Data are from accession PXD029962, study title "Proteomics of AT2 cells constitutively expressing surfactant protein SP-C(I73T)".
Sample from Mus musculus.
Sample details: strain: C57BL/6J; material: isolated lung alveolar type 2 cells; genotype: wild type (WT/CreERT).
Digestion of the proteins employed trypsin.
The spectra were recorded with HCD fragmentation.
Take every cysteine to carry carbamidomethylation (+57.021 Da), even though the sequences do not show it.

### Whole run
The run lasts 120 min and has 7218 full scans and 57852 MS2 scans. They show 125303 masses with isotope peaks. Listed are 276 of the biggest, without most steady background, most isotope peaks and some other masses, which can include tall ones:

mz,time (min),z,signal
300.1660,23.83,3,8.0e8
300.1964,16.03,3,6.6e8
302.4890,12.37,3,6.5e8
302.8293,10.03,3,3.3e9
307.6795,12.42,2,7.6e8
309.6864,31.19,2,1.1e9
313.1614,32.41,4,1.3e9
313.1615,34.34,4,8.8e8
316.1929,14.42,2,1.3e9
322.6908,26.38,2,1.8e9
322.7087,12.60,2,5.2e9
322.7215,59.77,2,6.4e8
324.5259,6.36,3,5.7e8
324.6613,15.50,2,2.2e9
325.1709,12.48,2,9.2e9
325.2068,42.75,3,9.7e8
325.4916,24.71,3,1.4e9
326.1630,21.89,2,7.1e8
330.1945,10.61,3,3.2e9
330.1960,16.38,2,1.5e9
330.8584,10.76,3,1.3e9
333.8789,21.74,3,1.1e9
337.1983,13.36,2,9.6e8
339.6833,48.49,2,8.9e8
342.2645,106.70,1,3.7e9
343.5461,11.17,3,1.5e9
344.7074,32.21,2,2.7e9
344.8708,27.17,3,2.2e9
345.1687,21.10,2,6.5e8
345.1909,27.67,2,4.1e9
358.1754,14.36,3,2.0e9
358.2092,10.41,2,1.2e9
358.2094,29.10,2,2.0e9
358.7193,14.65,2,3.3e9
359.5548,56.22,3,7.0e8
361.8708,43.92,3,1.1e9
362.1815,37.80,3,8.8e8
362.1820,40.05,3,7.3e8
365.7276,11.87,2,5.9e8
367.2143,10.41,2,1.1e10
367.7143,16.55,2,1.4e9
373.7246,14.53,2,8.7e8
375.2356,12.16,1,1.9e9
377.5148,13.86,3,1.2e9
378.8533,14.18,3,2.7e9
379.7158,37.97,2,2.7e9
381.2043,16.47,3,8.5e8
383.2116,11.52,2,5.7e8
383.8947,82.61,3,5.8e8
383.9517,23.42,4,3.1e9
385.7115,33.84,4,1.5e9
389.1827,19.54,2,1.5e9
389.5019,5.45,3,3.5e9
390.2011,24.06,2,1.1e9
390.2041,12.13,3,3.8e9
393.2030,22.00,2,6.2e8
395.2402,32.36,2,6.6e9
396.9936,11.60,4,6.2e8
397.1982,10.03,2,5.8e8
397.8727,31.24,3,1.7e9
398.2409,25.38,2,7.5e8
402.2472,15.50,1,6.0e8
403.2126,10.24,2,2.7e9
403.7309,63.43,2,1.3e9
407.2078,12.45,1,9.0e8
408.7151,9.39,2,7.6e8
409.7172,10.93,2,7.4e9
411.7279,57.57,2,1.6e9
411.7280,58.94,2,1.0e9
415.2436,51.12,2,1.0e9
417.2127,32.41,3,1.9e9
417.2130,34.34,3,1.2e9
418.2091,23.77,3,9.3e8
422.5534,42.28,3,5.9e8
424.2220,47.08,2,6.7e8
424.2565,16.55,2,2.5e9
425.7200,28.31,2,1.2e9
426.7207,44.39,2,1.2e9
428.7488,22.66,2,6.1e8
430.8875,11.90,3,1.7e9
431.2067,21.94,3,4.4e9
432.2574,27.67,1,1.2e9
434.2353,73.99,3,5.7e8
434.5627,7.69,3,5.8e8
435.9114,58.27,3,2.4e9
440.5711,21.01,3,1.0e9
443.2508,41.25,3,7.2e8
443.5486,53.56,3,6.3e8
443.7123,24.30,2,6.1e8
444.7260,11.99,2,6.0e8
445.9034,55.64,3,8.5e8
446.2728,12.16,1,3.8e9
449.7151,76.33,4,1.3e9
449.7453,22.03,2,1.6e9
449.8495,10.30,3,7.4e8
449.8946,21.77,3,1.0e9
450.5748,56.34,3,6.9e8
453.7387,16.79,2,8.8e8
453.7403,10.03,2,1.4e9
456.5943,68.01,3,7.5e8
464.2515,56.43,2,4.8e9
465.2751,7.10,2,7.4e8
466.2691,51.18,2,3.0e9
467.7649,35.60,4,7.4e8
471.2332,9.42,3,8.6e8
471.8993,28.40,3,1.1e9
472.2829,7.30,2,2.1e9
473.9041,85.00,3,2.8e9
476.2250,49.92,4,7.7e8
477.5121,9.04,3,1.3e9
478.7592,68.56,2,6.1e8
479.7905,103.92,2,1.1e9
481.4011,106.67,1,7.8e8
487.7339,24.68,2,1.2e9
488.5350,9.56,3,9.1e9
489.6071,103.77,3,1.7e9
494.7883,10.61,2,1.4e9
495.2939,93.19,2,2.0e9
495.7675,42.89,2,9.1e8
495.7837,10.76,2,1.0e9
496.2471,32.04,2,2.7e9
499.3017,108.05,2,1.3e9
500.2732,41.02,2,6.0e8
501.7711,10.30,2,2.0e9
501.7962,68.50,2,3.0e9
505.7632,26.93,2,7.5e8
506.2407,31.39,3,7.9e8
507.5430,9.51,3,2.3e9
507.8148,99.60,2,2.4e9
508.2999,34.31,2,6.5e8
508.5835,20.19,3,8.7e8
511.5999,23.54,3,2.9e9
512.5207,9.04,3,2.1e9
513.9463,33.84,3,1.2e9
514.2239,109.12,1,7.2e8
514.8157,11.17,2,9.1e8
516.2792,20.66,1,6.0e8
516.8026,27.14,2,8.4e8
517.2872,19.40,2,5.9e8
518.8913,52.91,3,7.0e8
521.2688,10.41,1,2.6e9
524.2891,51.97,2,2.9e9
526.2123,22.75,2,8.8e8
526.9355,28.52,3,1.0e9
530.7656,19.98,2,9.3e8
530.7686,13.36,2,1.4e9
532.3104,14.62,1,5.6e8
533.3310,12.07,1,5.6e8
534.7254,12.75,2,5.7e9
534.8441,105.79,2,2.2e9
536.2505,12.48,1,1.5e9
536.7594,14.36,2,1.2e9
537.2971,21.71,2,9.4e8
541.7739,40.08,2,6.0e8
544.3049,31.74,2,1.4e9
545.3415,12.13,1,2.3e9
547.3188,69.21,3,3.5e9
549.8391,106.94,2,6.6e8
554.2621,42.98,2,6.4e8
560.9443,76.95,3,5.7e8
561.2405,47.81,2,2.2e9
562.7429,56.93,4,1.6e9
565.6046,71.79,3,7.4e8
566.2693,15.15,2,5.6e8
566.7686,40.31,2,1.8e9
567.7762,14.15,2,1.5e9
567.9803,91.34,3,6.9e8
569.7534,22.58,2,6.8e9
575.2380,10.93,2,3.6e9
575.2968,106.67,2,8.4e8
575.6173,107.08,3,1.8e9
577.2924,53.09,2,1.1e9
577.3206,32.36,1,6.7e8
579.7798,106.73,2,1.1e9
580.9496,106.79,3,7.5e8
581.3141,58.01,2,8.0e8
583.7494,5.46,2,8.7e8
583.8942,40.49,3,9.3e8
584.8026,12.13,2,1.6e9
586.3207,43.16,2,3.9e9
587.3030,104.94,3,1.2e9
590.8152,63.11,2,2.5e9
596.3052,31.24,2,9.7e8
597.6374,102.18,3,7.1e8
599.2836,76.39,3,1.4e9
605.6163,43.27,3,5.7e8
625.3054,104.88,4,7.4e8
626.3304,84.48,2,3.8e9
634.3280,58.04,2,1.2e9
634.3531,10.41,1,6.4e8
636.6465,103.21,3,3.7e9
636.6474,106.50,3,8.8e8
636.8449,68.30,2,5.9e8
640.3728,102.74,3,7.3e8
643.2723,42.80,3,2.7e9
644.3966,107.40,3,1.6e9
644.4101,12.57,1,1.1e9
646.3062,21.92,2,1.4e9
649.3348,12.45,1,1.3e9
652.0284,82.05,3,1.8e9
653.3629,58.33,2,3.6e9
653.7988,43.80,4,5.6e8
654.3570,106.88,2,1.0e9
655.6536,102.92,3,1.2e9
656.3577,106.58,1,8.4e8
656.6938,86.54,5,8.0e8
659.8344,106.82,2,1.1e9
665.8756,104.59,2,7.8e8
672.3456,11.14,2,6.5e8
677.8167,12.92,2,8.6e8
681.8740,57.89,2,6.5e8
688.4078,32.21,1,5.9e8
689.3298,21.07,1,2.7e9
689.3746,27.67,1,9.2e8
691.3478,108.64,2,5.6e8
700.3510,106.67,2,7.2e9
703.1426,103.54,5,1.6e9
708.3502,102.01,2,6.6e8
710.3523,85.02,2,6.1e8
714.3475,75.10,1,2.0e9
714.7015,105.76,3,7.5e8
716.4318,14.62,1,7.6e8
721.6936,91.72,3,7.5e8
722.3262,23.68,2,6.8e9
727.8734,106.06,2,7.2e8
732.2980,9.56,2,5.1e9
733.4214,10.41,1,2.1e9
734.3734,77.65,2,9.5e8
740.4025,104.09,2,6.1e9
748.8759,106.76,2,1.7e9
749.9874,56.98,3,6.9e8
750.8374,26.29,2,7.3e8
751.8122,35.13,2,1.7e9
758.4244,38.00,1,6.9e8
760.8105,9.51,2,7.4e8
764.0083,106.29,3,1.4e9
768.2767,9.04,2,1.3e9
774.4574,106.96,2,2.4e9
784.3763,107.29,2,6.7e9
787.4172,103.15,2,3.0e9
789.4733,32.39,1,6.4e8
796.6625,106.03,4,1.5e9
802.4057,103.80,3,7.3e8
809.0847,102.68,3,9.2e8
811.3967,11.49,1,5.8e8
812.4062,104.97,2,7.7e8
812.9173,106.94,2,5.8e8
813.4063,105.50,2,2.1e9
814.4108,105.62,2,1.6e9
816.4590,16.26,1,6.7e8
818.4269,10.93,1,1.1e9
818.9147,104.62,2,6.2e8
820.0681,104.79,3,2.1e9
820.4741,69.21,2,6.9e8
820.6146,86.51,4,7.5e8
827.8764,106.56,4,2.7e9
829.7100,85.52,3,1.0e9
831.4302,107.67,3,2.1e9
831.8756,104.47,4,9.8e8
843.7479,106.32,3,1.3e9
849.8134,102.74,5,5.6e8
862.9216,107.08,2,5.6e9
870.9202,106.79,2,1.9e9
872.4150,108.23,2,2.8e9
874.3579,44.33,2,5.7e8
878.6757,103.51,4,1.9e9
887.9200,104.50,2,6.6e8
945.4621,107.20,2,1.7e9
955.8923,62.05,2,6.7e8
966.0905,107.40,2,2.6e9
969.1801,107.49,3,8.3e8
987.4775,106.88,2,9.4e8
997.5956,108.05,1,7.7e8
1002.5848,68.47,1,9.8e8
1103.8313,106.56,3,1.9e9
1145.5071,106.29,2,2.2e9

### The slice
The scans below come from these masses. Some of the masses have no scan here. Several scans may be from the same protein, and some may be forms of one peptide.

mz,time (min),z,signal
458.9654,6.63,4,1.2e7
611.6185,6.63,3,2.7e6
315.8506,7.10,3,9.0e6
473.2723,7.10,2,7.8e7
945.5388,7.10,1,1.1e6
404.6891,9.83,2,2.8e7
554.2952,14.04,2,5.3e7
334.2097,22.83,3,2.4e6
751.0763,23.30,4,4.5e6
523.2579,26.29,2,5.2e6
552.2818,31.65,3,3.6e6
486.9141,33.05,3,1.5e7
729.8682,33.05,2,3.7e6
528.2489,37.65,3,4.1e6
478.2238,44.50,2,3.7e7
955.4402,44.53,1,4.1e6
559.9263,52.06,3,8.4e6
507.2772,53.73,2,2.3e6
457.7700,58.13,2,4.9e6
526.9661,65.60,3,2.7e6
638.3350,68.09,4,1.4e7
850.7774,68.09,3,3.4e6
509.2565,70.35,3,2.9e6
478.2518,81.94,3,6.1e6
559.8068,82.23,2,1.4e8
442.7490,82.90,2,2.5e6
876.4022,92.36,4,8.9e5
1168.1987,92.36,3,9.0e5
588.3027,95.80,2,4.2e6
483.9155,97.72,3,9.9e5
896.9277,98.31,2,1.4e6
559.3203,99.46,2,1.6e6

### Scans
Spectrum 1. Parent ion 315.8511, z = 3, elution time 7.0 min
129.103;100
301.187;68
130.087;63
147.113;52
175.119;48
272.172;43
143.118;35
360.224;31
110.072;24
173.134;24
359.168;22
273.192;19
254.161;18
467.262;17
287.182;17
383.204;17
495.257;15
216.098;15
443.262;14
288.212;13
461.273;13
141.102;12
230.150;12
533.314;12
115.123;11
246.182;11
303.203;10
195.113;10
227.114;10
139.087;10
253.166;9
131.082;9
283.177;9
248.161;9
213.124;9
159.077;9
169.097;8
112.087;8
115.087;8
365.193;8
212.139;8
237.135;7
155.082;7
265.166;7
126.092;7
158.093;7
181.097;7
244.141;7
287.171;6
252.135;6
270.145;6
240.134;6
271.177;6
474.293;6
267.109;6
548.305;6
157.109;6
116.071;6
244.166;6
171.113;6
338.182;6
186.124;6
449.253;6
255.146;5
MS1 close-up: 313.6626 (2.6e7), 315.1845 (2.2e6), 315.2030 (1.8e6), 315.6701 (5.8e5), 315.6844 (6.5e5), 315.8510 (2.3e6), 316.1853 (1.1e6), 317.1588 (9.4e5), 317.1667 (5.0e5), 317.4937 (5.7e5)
Best candidate: K(me)SAPSTGGVK (90%)
Peak annotations:
ion	m/z
a1	115.123
y1-H2O	129.103
y1-NH3	130.087
y1	147.113
b2-H2O	212.139
b2-NH3	213.124
int(TGG)	216.098
b2	230.150
y2	246.182
a3	273.192
b3-H2O	283.177
b3	301.187
y3	303.203
y4	360.224
y5-H2O	443.262
y5	461.273
b5-H2O	467.262
y6	548.305

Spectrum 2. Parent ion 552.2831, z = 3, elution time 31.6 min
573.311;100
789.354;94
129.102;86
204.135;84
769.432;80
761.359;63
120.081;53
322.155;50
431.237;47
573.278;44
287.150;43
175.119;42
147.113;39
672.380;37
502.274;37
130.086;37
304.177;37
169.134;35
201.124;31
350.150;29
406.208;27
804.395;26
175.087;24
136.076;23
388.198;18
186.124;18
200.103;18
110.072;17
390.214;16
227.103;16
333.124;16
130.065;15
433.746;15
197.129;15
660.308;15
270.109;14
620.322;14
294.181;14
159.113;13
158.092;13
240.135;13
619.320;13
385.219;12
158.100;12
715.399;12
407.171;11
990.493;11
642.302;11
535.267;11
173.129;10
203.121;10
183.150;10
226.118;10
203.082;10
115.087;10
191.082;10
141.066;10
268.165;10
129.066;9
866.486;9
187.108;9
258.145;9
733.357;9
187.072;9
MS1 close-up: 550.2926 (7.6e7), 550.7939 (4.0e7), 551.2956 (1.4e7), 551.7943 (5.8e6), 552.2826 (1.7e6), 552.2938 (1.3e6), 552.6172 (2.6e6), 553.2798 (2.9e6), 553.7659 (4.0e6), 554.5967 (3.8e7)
Best candidate: FRPGDSEPPVAAGAQR (99%)
Peak annotations:
ion	m/z
imm(F)	120.081
int(AG)	129.066
y1-NH3	158.092
int(PV-CO)	169.134
y1	175.119
int(PV)	197.129
int(AQ)	200.103
int(EP)	227.103
int(PVA)	268.165
int(PGD)	270.109
b2-NH3	287.150
int(PPV)	294.181
b2	304.177
y8++	385.219
y4	431.237
y9++	433.746
y5	502.274
b5	573.278
y6	573.311
b6-H2O	642.302
b6	660.308
y7	672.380
a7	761.359
y8	769.432
b7	789.354
y9	866.486

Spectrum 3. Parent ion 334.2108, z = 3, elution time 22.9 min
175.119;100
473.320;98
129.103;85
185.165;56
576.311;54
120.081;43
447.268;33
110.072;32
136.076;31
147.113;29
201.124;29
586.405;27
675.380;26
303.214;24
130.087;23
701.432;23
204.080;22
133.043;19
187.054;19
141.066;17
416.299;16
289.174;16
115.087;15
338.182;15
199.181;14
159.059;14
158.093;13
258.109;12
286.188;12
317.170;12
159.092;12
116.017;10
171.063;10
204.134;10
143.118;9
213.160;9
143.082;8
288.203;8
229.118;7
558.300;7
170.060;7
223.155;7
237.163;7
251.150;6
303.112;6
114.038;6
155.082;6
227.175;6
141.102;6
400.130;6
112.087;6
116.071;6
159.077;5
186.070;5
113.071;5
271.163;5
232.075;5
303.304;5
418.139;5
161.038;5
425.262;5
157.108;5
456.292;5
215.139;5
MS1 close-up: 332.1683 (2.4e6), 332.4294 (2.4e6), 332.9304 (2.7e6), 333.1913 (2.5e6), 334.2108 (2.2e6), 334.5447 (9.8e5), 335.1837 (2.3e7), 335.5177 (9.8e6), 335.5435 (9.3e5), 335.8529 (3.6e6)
Best candidate: VILVEGSKR (99%)
Peak annotations:
ion	m/z
imm(R-NH3)	112.087
y1-H2O	157.108
y1-NH3	158.093
y1	175.119
a2	185.165
b2	213.160
y2-NH3	286.188
y2	303.214
y4	447.268
y5-H2O	558.300
y5	576.311
y6	675.380
Likely also present: CAADLGLKR/3 at m/z 335.18, with b2 232.075, b3 303.112, y3 416.299, b4 418.139, y4 473.320, y5 586.405, y6 701.432

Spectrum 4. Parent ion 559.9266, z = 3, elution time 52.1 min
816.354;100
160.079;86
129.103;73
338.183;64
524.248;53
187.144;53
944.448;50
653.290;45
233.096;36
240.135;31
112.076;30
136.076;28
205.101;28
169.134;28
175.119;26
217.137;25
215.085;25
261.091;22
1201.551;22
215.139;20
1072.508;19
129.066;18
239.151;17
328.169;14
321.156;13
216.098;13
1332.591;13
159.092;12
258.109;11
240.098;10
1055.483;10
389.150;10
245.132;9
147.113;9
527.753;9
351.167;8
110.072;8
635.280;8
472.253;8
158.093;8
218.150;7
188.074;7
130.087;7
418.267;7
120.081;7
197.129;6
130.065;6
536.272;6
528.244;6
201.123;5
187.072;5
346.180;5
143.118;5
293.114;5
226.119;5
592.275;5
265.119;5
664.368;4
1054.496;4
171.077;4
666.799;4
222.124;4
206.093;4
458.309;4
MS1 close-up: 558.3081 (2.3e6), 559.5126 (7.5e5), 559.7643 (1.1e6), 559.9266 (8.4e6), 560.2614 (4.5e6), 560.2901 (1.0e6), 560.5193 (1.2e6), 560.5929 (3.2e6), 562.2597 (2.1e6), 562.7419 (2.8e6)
Best candidate: MTIMEQKYEGEYR (99%)
Peak annotations:
ion	m/z
imm(Y)	136.076
y1-NH3	158.093
y1	175.119
int(EG)	187.072
int(TI-CO)	187.144
int(TI-H2O)	197.129
a2	205.101
b2-H2O	215.085
int(TI)	215.139
int(IM-CO)	217.137
b2	233.096
int(EQ-H2O)	240.098
int(IM)	245.132
int(EQ)	258.109
int(ME)	261.091
int(YE-CO)	265.119
int(YE)	293.114
y2-NH3	321.156
b3-H2O	328.169
y2	338.183
b3	346.180
int(MEQ)	389.150
y4	524.248
y8-H2O++	527.753
y8-NH3++	528.244
y9-H2O++	592.275
y5-H2O	635.280
y5	653.290
y10++	666.799
y6	816.354
y7	944.448
y8-H2O	1054.496
y8-NH3	1055.483
y8	1072.508
y9	1201.551
y10	1332.591

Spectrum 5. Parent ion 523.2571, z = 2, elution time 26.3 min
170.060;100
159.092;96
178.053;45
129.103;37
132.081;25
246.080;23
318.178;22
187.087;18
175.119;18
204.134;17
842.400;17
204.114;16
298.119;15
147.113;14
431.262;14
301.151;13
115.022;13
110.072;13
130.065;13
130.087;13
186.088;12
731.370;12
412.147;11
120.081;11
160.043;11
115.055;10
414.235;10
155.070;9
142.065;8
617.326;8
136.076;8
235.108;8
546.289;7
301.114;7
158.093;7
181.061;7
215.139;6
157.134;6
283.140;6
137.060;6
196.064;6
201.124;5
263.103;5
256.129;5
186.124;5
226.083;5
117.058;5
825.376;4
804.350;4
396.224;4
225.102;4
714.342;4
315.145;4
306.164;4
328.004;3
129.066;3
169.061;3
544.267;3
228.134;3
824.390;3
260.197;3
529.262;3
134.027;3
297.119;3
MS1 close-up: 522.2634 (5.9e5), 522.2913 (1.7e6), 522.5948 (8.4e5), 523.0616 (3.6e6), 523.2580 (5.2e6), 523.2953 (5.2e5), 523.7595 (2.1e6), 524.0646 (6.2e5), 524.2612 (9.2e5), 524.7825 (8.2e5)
Best candidate: WQNADLNGK (99%)
Peak annotations:
ion	m/z
y1-H2O	129.103
y1-NH3	130.087
y1	147.113
imm(W)	159.092
y2-H2O	186.124
y2	204.134
b2-NH3	298.119
int(NAD)	301.114
y3-NH3	301.151
b2	315.145
y3	318.178
y4-NH3	414.235
y4	431.262
y5-NH3	529.262
y5	546.289
y6	617.326
y7-NH3	714.342
y7	731.370
y8-NH3	842.400

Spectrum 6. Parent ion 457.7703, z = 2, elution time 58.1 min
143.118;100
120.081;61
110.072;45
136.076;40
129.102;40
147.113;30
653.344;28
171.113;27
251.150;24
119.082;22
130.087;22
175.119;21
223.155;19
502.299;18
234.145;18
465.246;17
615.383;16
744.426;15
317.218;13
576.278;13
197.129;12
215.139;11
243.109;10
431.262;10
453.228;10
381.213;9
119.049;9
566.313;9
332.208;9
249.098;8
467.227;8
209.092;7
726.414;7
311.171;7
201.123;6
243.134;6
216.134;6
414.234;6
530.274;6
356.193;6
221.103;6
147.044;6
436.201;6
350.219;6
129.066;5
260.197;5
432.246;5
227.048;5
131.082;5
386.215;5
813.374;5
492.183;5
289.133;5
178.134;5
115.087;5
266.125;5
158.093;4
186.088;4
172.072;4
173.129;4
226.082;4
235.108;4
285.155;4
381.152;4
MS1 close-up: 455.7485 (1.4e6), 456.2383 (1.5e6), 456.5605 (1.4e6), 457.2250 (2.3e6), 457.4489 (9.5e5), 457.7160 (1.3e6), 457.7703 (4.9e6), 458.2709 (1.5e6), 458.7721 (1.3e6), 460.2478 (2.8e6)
Best candidate: GLELANGIK (99%)
Peak annotations:
ion	m/z
y1-H2O	129.102
y1-NH3	130.087
a2	143.118
y1	147.113
b2	171.113
y4++	216.134
int(ANG)	243.109
y2	260.197
int(NGI)	285.155
y3	317.218
int(LANG)	356.193
y4-NH3	414.234
y4	431.262
y5	502.299
y6	615.383
y7-H2O	726.414
y7	744.426
Likely also present: TCSLFMR/2 at m/z 457.72, with y1 175.119, y3 453.228, y4 566.313, y5 653.344, y6 813.374

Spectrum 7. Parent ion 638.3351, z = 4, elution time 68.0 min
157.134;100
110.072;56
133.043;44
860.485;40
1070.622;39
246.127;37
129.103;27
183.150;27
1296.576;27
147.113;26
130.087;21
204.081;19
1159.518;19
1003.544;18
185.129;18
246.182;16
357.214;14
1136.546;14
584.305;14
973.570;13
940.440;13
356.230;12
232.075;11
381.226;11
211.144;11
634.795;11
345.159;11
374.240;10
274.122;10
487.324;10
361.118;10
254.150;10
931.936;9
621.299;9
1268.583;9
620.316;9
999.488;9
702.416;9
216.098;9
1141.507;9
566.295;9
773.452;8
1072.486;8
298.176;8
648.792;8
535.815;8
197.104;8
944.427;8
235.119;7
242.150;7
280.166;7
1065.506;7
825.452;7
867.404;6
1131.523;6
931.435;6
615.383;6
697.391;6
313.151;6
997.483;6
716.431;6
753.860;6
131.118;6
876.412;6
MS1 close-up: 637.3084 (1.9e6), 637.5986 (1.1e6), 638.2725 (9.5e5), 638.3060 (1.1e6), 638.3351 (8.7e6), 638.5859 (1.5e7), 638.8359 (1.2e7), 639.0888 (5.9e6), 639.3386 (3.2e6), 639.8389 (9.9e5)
Best candidate: ALCAEADRLQQSHPLSASQIQVK (99%)
Peak annotations:
ion	m/z
imm(H)	110.072
y1-H2O	129.103
y1-NH3	130.087
imm(C(cam))	133.043
y1	147.113
a2	157.134
int(PL-CO)	183.150
b2	185.129
int(CA-CO)	204.081
int(PL)	211.144
int(QS)	216.098
int(CA)	232.075
int(HP)	235.119
int(LQ)	242.150
int(LC-CO)	246.127
y2	246.182
int(LC)	274.122
int(PLS-H2O)	280.166
int(PLS)	298.176
b3	345.159
y3-H2O	356.230
y3-NH3	357.214
int(CAE)	361.118
y3	374.240
y4	487.324
y10++	535.815
int(PLSASQ)	584.305
y5	615.383
y6	702.416
y7	773.452
y8	860.485
y9	973.570
y18++	1003.544
y10	1070.622

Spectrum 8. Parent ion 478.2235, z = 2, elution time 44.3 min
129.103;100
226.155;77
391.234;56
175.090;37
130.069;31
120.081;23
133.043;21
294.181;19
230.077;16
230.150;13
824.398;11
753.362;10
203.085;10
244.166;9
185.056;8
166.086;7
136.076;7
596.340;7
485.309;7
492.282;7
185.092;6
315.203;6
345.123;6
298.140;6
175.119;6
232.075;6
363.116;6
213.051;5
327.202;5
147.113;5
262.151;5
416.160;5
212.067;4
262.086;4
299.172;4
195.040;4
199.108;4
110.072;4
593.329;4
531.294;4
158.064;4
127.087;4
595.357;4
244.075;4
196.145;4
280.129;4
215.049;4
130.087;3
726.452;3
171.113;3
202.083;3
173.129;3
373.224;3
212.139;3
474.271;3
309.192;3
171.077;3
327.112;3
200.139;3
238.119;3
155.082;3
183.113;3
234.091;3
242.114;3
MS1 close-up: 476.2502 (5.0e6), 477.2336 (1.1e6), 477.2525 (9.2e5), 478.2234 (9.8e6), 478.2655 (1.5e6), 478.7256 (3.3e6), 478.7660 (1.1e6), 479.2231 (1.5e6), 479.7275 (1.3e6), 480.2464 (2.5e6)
Best candidate: MACTTPKF (99%)
Peak annotations:
ion	m/z
imm(F)	120.081
imm(C(cam))	133.043
y1	166.086
a2	175.090
b2	203.085
y2	294.181
int(TPK-H2O)	309.192
int(TPK)	327.202
b3	363.116
y3-H2O	373.224
y3	391.234
y4-H2O	474.271
y4	492.282
y5	593.329
y6	753.362
y7	824.398

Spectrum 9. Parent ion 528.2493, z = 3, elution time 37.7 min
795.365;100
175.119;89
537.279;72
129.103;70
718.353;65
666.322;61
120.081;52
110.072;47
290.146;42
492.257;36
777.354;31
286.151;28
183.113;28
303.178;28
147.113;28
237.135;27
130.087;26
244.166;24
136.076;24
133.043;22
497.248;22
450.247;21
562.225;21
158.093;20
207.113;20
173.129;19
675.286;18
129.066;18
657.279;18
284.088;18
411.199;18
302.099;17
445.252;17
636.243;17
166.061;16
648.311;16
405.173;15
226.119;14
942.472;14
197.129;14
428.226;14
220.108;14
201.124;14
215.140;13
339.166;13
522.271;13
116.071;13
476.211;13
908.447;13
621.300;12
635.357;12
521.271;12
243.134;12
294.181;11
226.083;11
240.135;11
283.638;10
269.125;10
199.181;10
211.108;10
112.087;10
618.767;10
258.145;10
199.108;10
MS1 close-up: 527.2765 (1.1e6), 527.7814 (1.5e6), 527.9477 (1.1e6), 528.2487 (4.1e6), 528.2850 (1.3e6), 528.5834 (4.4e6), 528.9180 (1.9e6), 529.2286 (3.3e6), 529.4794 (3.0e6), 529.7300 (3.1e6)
Best candidate: KNANCSIEESFQR (99%)
Peak annotations:
ion	m/z
imm(R-NH3)	112.087
imm(F)	120.081
imm(C(cam))	133.043
y1-NH3	158.093
y1	175.119
b2-NH3	226.119
y2-NH3	286.151
y2	303.178
b4-NH3	411.199
b4	428.226
y3	450.247
y4	537.279
y5-H2O	648.311
b6-H2O	657.279
y5	666.322
b6	675.286
y6-H2O	777.354
y6	795.365
y7	908.447

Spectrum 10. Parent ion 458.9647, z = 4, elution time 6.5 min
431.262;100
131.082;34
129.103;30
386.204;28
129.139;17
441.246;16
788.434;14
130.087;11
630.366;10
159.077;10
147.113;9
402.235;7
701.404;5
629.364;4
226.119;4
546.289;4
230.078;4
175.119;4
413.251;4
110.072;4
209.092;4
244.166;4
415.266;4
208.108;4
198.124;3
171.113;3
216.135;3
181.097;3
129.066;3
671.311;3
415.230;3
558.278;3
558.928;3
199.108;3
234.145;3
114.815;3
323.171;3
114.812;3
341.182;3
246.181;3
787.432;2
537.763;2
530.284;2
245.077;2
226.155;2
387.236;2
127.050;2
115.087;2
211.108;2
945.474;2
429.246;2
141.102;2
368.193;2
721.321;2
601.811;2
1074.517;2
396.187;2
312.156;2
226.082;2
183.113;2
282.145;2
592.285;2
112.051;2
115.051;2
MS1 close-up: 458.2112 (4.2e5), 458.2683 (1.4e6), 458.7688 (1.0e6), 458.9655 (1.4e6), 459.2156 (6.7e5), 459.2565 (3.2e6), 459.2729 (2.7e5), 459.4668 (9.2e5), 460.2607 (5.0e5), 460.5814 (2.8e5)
Best candidate: SAGGDENKENERPSAGSK (90%)
Peak annotations:
ion	m/z
y1-H2O	129.103
y1-NH3	130.087
a2	131.082
y1	147.113
b2	159.077
y2-H2O	216.135
y2	234.145
y10++	537.763
y6	546.289
y16+++	558.928
y11++	601.811
y9	945.474
y10	1074.517

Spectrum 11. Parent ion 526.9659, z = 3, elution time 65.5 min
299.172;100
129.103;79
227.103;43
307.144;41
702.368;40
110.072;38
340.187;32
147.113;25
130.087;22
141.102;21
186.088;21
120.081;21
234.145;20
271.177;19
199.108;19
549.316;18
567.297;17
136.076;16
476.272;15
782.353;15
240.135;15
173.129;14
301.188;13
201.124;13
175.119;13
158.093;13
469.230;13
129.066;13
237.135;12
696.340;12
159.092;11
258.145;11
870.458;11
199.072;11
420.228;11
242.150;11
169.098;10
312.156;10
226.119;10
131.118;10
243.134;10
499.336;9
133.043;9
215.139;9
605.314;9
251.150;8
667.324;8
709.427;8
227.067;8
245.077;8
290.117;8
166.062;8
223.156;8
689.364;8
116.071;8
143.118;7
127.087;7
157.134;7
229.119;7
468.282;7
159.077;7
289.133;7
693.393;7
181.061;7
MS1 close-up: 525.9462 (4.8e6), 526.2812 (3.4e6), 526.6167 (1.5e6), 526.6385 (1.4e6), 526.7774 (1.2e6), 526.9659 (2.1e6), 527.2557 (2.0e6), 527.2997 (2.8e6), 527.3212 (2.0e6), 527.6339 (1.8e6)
Best candidate: IQKPELPAPELESK (99%)
Peak annotations:
ion	m/z
y1-H2O	129.103
y1-NH3	130.087
y1	147.113
y2	234.145
b2	242.150
y4	476.272
y5	605.314
y6	702.368
b6	709.427
y8	870.458

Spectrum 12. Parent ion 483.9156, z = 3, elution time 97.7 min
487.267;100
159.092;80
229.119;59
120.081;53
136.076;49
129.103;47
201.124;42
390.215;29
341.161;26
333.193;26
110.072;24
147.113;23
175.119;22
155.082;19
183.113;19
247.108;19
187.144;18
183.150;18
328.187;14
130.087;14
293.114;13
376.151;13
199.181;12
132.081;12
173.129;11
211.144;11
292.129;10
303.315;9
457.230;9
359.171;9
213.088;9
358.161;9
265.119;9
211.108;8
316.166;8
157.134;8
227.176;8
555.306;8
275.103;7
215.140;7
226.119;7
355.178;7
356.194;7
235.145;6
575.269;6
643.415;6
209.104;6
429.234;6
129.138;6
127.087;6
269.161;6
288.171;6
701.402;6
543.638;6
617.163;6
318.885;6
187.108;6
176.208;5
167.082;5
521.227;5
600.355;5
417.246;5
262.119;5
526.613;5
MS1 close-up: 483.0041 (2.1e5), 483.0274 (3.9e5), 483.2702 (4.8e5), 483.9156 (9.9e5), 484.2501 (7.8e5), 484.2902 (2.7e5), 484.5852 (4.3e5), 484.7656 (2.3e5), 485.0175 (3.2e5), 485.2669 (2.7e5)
Best candidate: VEVEYETLPGWK (99%)
Peak annotations:
ion	m/z
int(PG-CO)	127.087
y1-H2O	129.103
y1-NH3	130.087
imm(Y)	136.076
y1	147.113
int(PG)	155.082
imm(W)	159.092
int(LP-CO)	183.150
int(TL-CO)	187.144
a2	201.124
b2-H2O	211.108
int(LP)	211.144
int(TL)	215.140
b2	229.119
int(EY-CO)	265.119
int(EY-H2O)	275.103
int(EY)	293.114
y2-NH3	316.166
b3	328.187
y2	333.193
int(PGW)	341.161
int(EVE)	358.161
y3	390.215
a4	429.234
b4	457.230
y4	487.267
int(EVEY)	521.227
y5	600.355
y6	701.402

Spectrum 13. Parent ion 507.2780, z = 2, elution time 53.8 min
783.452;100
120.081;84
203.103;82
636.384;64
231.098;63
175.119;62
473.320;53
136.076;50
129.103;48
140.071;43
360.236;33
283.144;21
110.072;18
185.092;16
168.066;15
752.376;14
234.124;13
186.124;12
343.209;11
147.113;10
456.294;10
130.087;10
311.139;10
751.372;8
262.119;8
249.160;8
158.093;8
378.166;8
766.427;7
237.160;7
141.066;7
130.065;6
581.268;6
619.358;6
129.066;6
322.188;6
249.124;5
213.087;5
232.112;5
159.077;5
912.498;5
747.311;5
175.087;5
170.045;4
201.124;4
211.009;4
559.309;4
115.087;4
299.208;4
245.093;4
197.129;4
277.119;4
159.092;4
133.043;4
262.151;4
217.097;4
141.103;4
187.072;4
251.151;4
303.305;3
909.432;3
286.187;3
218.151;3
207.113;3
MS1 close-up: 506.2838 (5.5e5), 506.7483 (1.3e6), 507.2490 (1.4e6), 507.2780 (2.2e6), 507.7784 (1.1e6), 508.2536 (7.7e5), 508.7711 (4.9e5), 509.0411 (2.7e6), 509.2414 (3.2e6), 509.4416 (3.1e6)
Best candidate: TEFYLGKR (99%)
Peak annotations:
ion	m/z
imm(F)	120.081
imm(Y)	136.076
y1-NH3	158.093
y1	175.119
int(GK)	186.124
a2	203.103
b2-H2O	213.087
b2	231.098
int(EF-CO)	249.124
int(EF)	277.119
int(FY-CO)	283.144
y2-NH3	286.187
int(LGK)	299.208
int(FY)	311.139
y3-NH3	343.209
y3	360.236
b3	378.166
y4-NH3	456.294
y4	473.320
y5-NH3	619.358
y5	636.384
y6-NH3	766.427
y6	783.452
y7	912.498

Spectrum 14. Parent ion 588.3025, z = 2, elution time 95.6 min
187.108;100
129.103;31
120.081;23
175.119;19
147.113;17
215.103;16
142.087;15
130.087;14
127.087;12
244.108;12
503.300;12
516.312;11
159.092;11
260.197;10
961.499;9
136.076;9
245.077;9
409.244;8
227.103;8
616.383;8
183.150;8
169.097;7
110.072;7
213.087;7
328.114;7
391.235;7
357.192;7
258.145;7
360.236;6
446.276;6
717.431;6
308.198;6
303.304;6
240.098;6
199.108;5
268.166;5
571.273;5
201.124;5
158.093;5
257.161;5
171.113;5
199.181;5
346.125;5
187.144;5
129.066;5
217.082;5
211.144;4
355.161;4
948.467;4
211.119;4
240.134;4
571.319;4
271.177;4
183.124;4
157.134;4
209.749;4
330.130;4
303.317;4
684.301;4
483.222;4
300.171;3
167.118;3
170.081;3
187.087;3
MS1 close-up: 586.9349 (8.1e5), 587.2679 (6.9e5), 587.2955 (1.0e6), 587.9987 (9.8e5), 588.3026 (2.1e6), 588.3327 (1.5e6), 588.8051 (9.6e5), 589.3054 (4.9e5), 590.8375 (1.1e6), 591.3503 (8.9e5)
Best candidate: DVDETIGWIK (99%)
Peak annotations:
ion	m/z
y1-H2O	129.103
y1-NH3	130.087
y1	147.113
imm(W)	159.092
a2	187.108
b2	215.103
y2	260.197
int(DET-H2O)	328.114
b3	330.130
int(DET)	346.125
int(IGW)	357.192
y3	446.276
y4	503.300
y5	616.383
y6	717.431
y8	961.499

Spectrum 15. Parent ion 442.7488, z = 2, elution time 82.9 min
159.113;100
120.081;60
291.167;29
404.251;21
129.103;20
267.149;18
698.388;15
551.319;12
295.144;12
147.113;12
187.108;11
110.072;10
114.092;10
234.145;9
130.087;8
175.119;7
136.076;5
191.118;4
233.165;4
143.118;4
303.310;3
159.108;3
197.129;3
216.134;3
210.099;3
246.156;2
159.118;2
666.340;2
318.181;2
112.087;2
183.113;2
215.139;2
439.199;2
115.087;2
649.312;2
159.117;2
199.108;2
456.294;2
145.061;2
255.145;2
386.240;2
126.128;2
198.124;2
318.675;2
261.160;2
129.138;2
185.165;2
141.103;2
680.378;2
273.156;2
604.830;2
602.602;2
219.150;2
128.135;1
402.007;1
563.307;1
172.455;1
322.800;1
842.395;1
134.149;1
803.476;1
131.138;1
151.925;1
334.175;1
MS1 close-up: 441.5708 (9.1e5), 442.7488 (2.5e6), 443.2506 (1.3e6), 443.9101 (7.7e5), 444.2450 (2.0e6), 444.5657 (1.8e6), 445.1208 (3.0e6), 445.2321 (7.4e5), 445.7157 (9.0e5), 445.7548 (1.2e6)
Best candidate: SVFFIGSK (99%)
Peak annotations:
ion	m/z
imm(F)	120.081
y1-H2O	129.103
y1-NH3	130.087
int(GS)	145.061
y1	147.113
a2	159.113
b2	187.108
y2-H2O	216.134
int(FI-CO)	233.165
y2	234.145
int(FI)	261.160
int(FF-CO)	267.149
y3-H2O	273.156
y3	291.167
int(FF)	295.144
int(FIG)	318.181
b3	334.175
y4-H2O	386.240
y4	404.251
y5	551.319
y6-H2O	680.378
y6	698.388

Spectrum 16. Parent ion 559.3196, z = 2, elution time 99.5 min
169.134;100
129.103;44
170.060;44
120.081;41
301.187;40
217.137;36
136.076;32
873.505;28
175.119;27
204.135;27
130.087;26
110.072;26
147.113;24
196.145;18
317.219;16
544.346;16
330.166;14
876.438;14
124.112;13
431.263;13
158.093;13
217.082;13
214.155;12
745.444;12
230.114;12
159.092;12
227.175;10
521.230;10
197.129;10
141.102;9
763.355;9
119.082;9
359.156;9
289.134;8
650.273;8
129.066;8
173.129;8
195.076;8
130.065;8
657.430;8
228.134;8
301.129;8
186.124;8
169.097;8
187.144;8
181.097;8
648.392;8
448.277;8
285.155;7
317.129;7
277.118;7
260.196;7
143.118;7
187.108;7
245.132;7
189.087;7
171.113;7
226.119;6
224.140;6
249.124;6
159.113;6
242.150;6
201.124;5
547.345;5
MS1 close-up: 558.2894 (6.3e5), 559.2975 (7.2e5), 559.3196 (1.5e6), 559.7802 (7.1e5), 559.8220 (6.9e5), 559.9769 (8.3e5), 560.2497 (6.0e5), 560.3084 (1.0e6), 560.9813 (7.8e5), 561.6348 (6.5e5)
Best candidate: LMSEILNGIK (99%)
Peak annotations:
ion	m/z
y1-H2O	129.103
y1-NH3	130.087
y1	147.113
a2	217.137
b2	245.132
y2	260.196
y3	317.219
y4	431.263
y5	544.346
y6	657.430
y8	873.505

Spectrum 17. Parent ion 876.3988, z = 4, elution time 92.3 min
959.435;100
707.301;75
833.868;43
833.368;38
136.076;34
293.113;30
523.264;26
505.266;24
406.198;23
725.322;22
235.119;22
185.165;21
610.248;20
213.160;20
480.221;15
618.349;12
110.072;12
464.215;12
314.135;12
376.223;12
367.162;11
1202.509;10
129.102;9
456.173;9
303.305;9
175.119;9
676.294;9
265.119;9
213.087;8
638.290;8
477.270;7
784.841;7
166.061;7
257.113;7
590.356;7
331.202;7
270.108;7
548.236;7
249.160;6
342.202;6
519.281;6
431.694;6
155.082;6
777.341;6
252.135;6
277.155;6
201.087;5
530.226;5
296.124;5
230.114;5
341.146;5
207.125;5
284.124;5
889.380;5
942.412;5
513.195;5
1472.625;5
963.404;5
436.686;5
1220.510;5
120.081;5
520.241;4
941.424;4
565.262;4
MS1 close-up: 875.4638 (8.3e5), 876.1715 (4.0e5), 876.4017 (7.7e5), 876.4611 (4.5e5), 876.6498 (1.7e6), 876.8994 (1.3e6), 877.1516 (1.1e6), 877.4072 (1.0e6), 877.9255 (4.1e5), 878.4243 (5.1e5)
Best candidate: VLYEIPDTYAQTEGGAEPPGPDAGDPHSDFNSR (90%)
Peak annotations:
ion	m/z
imm(H)	110.072
imm(F)	120.081
imm(Y)	136.076
int(PG)	155.082
y1	175.119
a2	185.165
int(AE)	201.087
int(PH-CO)	207.125
int(PD)	213.087
b2	213.160
int(QT)	230.114
int(PH)	235.119
int(LY-CO)	249.160
int(PPG)	252.135
int(TY)	265.119
int(GPD)	270.108
int(LY)	277.155
int(PDA)	284.124
int(YE)	293.113
int(PDT-H2O)	296.124
int(PDT)	314.135
int(GPDA)	341.146
int(PGPD)	367.162
b3	376.223
int(LYE)	406.198
y7++	431.694
int(PDAGD)	456.173
int(TYAQ)	464.215
a4	477.270
y8++	480.221
b4	505.266
int(LYEI)	519.281
y4	523.264
int(PDTYA)	548.236
a5	590.356
b5	618.349
y5	638.290
int(PDTYAQ)	676.294
y6	725.322
y15++	784.841
y16++	833.368
y16++ 13C	833.868
y17-NH3++	889.380
y8-H2O	941.424
y8-NH3	942.412
y8	959.435

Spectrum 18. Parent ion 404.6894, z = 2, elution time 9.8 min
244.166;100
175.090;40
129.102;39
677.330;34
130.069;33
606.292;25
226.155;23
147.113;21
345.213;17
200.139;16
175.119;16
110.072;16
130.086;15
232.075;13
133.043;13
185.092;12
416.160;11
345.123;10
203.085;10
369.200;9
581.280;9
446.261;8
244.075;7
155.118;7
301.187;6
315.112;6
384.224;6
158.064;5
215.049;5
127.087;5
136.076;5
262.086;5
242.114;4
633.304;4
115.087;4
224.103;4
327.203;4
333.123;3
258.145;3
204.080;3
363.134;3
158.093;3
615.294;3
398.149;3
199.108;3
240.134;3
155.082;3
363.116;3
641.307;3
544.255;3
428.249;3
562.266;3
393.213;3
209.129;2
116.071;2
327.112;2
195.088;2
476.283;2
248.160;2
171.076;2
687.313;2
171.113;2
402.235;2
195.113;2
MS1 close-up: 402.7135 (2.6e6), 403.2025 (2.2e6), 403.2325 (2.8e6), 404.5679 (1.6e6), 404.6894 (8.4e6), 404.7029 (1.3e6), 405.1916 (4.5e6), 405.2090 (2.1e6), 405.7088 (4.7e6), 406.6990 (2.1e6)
Relative to scan 8, this peptide measures about 147.07 Da lighter. Shared peaks include that scan's b2 and b3. Moved by the same mass: that scan's y2 to 147.113 (y1 here), y3 to 244.166 (y2 here), y4 to 345.213 (y3 here), y5 to 446.261 (y4 here), y6 to 606.292 (y5 here).
Best candidate: MACTTPK (99%)
Peak annotations:
ion	m/z
y1-H2O	129.102
y1-NH3	130.086
imm(C(cam))	133.043
y1	147.113
int(TP-CO)	171.113
a2	175.090
int(TP)	199.108
b2	203.085
int(AC-CO)	204.080
y2-H2O	226.155
int(AC)	232.075
int(CT-H2O)	244.075
y2	244.166
int(CT)	262.086
int(ACT-H2O)	315.112
y3-H2O	327.203
int(ACT)	333.123
int(CTT-H2O)	345.123
y3	345.213
b3	363.116
int(CTT)	363.134
y4-H2O	428.249
y4	446.261
y5	606.292
y6	677.330

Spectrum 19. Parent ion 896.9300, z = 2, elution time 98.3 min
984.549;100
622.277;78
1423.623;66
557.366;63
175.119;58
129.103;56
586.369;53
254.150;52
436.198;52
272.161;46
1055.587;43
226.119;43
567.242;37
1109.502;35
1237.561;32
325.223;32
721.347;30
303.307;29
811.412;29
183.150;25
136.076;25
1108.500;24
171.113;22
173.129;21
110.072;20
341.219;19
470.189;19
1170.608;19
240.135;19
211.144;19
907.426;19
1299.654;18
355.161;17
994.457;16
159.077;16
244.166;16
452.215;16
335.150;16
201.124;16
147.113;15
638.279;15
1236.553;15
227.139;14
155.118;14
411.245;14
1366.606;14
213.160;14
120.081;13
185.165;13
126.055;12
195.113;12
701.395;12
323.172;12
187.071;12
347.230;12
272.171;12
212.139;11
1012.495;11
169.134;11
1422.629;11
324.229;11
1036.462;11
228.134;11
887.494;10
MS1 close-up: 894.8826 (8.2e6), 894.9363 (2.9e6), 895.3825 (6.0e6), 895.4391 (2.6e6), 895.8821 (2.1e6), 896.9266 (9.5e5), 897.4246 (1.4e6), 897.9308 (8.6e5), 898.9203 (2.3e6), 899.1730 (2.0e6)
Best candidate: LGTVGEQNSWVWTCR (99%)
Peak annotations:
ion	m/z
b2	171.113
y1	175.119
a3	244.166
b3-H2O	254.150
b3	272.161
y2	335.150
y3	436.198
y4	622.277
y5	721.347
y6	907.426
y7	994.457
y8	1108.500
y9	1236.553
y11	1422.629

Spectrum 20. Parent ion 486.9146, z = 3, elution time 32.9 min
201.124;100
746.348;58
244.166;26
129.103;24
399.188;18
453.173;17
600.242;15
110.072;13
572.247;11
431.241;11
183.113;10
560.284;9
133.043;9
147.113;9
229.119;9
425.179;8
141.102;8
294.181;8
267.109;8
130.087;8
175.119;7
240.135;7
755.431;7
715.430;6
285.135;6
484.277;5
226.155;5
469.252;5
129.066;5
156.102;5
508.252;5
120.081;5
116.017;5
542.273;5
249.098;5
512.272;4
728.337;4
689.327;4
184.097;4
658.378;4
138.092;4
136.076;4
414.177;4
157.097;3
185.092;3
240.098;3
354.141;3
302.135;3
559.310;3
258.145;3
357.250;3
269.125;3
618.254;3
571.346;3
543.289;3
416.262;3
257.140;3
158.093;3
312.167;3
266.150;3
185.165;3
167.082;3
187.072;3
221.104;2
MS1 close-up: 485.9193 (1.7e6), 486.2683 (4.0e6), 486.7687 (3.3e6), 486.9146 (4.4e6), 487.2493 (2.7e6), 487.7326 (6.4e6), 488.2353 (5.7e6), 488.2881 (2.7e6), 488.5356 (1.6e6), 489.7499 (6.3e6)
Best candidate: EKQGTCPSVDIPK (90%)
Peak annotations:
ion	m/z
y1-H2O	129.103
y1-NH3	130.087
imm(C(cam))	133.043
y1	147.113
b3-NH3++	185.092
y2-H2O	226.155
b2-H2O	240.135
y2	244.166
b2	258.145
y3	357.250
y5	571.346
y6	658.378
y7	755.431

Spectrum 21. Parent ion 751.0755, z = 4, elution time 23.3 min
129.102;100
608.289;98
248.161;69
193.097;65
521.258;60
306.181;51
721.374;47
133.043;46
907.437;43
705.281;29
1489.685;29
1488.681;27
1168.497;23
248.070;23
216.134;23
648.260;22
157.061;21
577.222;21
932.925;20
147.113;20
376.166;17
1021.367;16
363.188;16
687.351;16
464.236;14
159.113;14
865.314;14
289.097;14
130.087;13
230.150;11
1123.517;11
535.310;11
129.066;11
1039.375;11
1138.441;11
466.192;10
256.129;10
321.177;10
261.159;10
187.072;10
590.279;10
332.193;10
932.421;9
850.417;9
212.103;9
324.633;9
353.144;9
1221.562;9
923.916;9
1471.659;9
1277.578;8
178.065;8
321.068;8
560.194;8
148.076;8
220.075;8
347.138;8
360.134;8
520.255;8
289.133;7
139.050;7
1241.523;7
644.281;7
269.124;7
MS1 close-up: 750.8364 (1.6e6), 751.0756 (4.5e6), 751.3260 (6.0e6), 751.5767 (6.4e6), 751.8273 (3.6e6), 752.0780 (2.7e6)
Best candidate: KCCQAGCSSVCSKPNGPSEGELSGTDTK (99%)
Peak annotations:
ion	m/z
int(AG)	129.066
y1-H2O	129.102
y1-NH3	130.087
imm(C(cam))	133.043
y1	147.113
int(EG)	187.072
int(PN)	212.103
int(SK)	216.134
int(CS-CO)	220.075
y2-H2O	230.150
int(CS)	248.070
y2	248.161
int(PNG)	269.124
int(CQ)	289.097
b2	289.133
int(CC)	321.068
b5++	324.633
int(SVC)	347.138
b6++	353.144
int(CQA)	360.134
y3	363.188
int(CSK)	376.166
y4	464.236
y5	521.258
b4-NH3	560.194
b4	577.222
y6-H2O	590.279
y6	608.289
b5	648.260
b6	705.281
y7	721.374
y8	850.417
b7	865.314
y9	907.437
y18-NH3++	923.916
y18++	932.421
y18++ 13C	932.925
b9-H2O	1021.367
b9	1039.375
y11	1123.517
b10	1138.441
y13	1277.578
y15-NH3	1471.659
y15	1488.681
y15 13C	1489.685

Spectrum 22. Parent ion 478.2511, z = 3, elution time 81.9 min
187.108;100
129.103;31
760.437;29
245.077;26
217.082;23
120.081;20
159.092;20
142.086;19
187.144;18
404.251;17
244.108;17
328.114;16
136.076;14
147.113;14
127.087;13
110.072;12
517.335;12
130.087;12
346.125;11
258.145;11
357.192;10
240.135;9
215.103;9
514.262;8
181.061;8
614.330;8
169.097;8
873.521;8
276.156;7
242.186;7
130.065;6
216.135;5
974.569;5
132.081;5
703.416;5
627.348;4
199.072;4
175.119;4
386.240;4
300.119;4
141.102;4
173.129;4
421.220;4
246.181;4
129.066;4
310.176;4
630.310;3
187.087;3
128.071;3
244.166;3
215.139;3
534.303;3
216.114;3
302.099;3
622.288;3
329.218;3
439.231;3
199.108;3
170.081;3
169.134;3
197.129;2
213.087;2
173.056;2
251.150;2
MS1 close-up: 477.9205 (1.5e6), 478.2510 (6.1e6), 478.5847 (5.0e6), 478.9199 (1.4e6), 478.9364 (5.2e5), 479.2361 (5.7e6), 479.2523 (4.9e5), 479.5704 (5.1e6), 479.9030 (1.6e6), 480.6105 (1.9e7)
Against scan 14, this peptide measures about 257.14 Da heavier. Recurring here: that scan's b2 and y1. Shifted by that mass: scan 14's y2 to 517.335 (y4 here), y3 to 703.416 (y5 here), y4 to 760.437 (y6 here), y5 to 873.521 (y7 here), y6 to 974.569 (y8 here).
Best candidate: DVDETIGWIKEK (99%)
Peak annotations:
ion	m/z
y1-H2O	129.103
y1-NH3	130.087
y1	147.113
imm(W)	159.092
a2	187.108
b2	215.103
y2-H2O	258.145
y2	276.156
int(DET-H2O)	328.114
int(DET)	346.125
int(IGW)	357.192
y3-H2O	386.240
y3	404.251
y4	517.335
y5	703.416
y6	760.437
y7	873.521
y8	974.569

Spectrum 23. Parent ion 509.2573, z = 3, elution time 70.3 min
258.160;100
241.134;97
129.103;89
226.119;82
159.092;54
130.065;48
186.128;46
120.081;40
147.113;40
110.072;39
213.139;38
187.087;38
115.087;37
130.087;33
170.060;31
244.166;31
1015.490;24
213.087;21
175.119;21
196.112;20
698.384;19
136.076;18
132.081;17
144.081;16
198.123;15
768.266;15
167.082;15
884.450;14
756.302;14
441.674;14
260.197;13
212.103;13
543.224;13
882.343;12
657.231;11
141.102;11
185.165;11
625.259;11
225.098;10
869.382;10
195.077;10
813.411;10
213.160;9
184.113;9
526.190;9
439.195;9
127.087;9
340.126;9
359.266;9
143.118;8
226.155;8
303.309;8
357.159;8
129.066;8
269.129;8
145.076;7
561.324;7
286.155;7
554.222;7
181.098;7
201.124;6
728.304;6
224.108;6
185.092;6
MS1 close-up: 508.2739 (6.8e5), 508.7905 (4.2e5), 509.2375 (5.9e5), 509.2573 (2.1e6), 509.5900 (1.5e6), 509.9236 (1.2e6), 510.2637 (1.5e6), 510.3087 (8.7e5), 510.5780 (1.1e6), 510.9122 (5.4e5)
Best candidate: WVPQMADHSDVLK (99%)
Peak annotations:
ion	m/z
imm(H)	110.072
y1-H2O	129.103
y1-NH3	130.087
y1	147.113
imm(W)	159.092
a2	258.160
y2	260.197
b2	286.155
int(DHS)	340.126
int(PQM)	357.159
y3	359.266
int(HSDV)	439.195
int(PQMAD)	543.224
y5	561.324
y6	698.384
y7	813.411
y8	884.450
y9	1015.490

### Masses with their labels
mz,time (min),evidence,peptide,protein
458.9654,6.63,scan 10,SAGGDENKENERPSAGSK,Srp68
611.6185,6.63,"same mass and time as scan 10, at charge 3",SAGGDENKENERPSAGSK,Srp68
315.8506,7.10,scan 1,K(me)SAPSTGGVK,H3-3a (or a close relative)
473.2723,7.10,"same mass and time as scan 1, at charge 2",K(me)SAPSTGGVK,H3-3a (or a close relative)
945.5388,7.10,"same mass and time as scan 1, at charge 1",K(me)SAPSTGGVK,H3-3a (or a close relative)
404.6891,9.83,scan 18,MACTTPK,Wfdc2
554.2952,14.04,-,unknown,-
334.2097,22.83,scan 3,VILVEGSKR,Ppox
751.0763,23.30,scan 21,KCCQAGCSSVCSKPNGPSEGELSGTDTK,Wfdc2
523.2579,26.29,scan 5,WQNADLNGK,Ide
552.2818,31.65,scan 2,FRPGDSEPPVAAGAQR,Zyx
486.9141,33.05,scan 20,EKQGTCPSVDIPK,Wfdc2
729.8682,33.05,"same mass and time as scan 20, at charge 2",EKQGTCPSVDIPK,Wfdc2
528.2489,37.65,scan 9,KNANCSIEESFQR,Hmgcl
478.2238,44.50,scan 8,MACTTPKF,Wfdc2
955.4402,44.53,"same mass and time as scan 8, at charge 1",MACTTPKF,Wfdc2
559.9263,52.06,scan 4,MTIMEQKYEGEYR,Abcd3
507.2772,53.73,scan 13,TEFYLGKR,Rpl35a
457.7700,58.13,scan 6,GLELANGIK,Ide
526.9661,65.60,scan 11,IQKPELPAPELESK,Efhc1
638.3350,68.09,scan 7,ALCAEADRLQQSHPLSASQIQVK,Sptan1
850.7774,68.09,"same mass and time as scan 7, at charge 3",ALCAEADRLQQSHPLSASQIQVK,Sptan1
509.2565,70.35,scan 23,WVPQMADHSDVLK,Hmgcl
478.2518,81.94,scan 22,DVDETIGWIKEK,Sptan1
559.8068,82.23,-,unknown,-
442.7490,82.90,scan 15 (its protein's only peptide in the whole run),SVFFIGSK,Dync2li1 (rests on one peptide)
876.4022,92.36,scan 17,VLYEIPDTYAQTEGGAEPPGPDAGDPHSDFNSR,Prr15l
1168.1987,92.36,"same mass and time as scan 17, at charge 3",VLYEIPDTYAQTEGGAEPPGPDAGDPHSDFNSR,Prr15l
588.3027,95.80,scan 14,DVDETIGWIK,Sptan1
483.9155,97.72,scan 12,VEVEYETLPGWK,Adss1
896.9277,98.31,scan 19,LGTVGEQNSWVWTCR,Ift122
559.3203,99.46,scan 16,LMSEILNGIK,Abcc3

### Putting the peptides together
- Scans 5 and 6: 2 peptides of Insulin-degrading enzyme (Ide, Q9JHR7). These scans cover residues 66-74 and 513-521 of its 1019 residues.
- Scans 7, 14 and 22: 3 peptides of Spectrin alpha chain, non-erythrocytic 1 (Sptan1, P16546). These scans cover residues 263-274 and 313-335 of its 2472 residues.
- Scans 8, 18, 20 and 21: 4 peptides of WAP four-disulfide core domain protein 2 (Wfdc2, Q9DAU7). These scans cover residues 60-87, 127-139 and 167-174 of its 174 residues.
- Scans 9 and 23: 2 peptides of Hydroxymethylglutaryl-CoA lyase, mitochondrial (Hmgcl, P38060). These scans cover residues 81-93 and 137-149 of its 325 residues.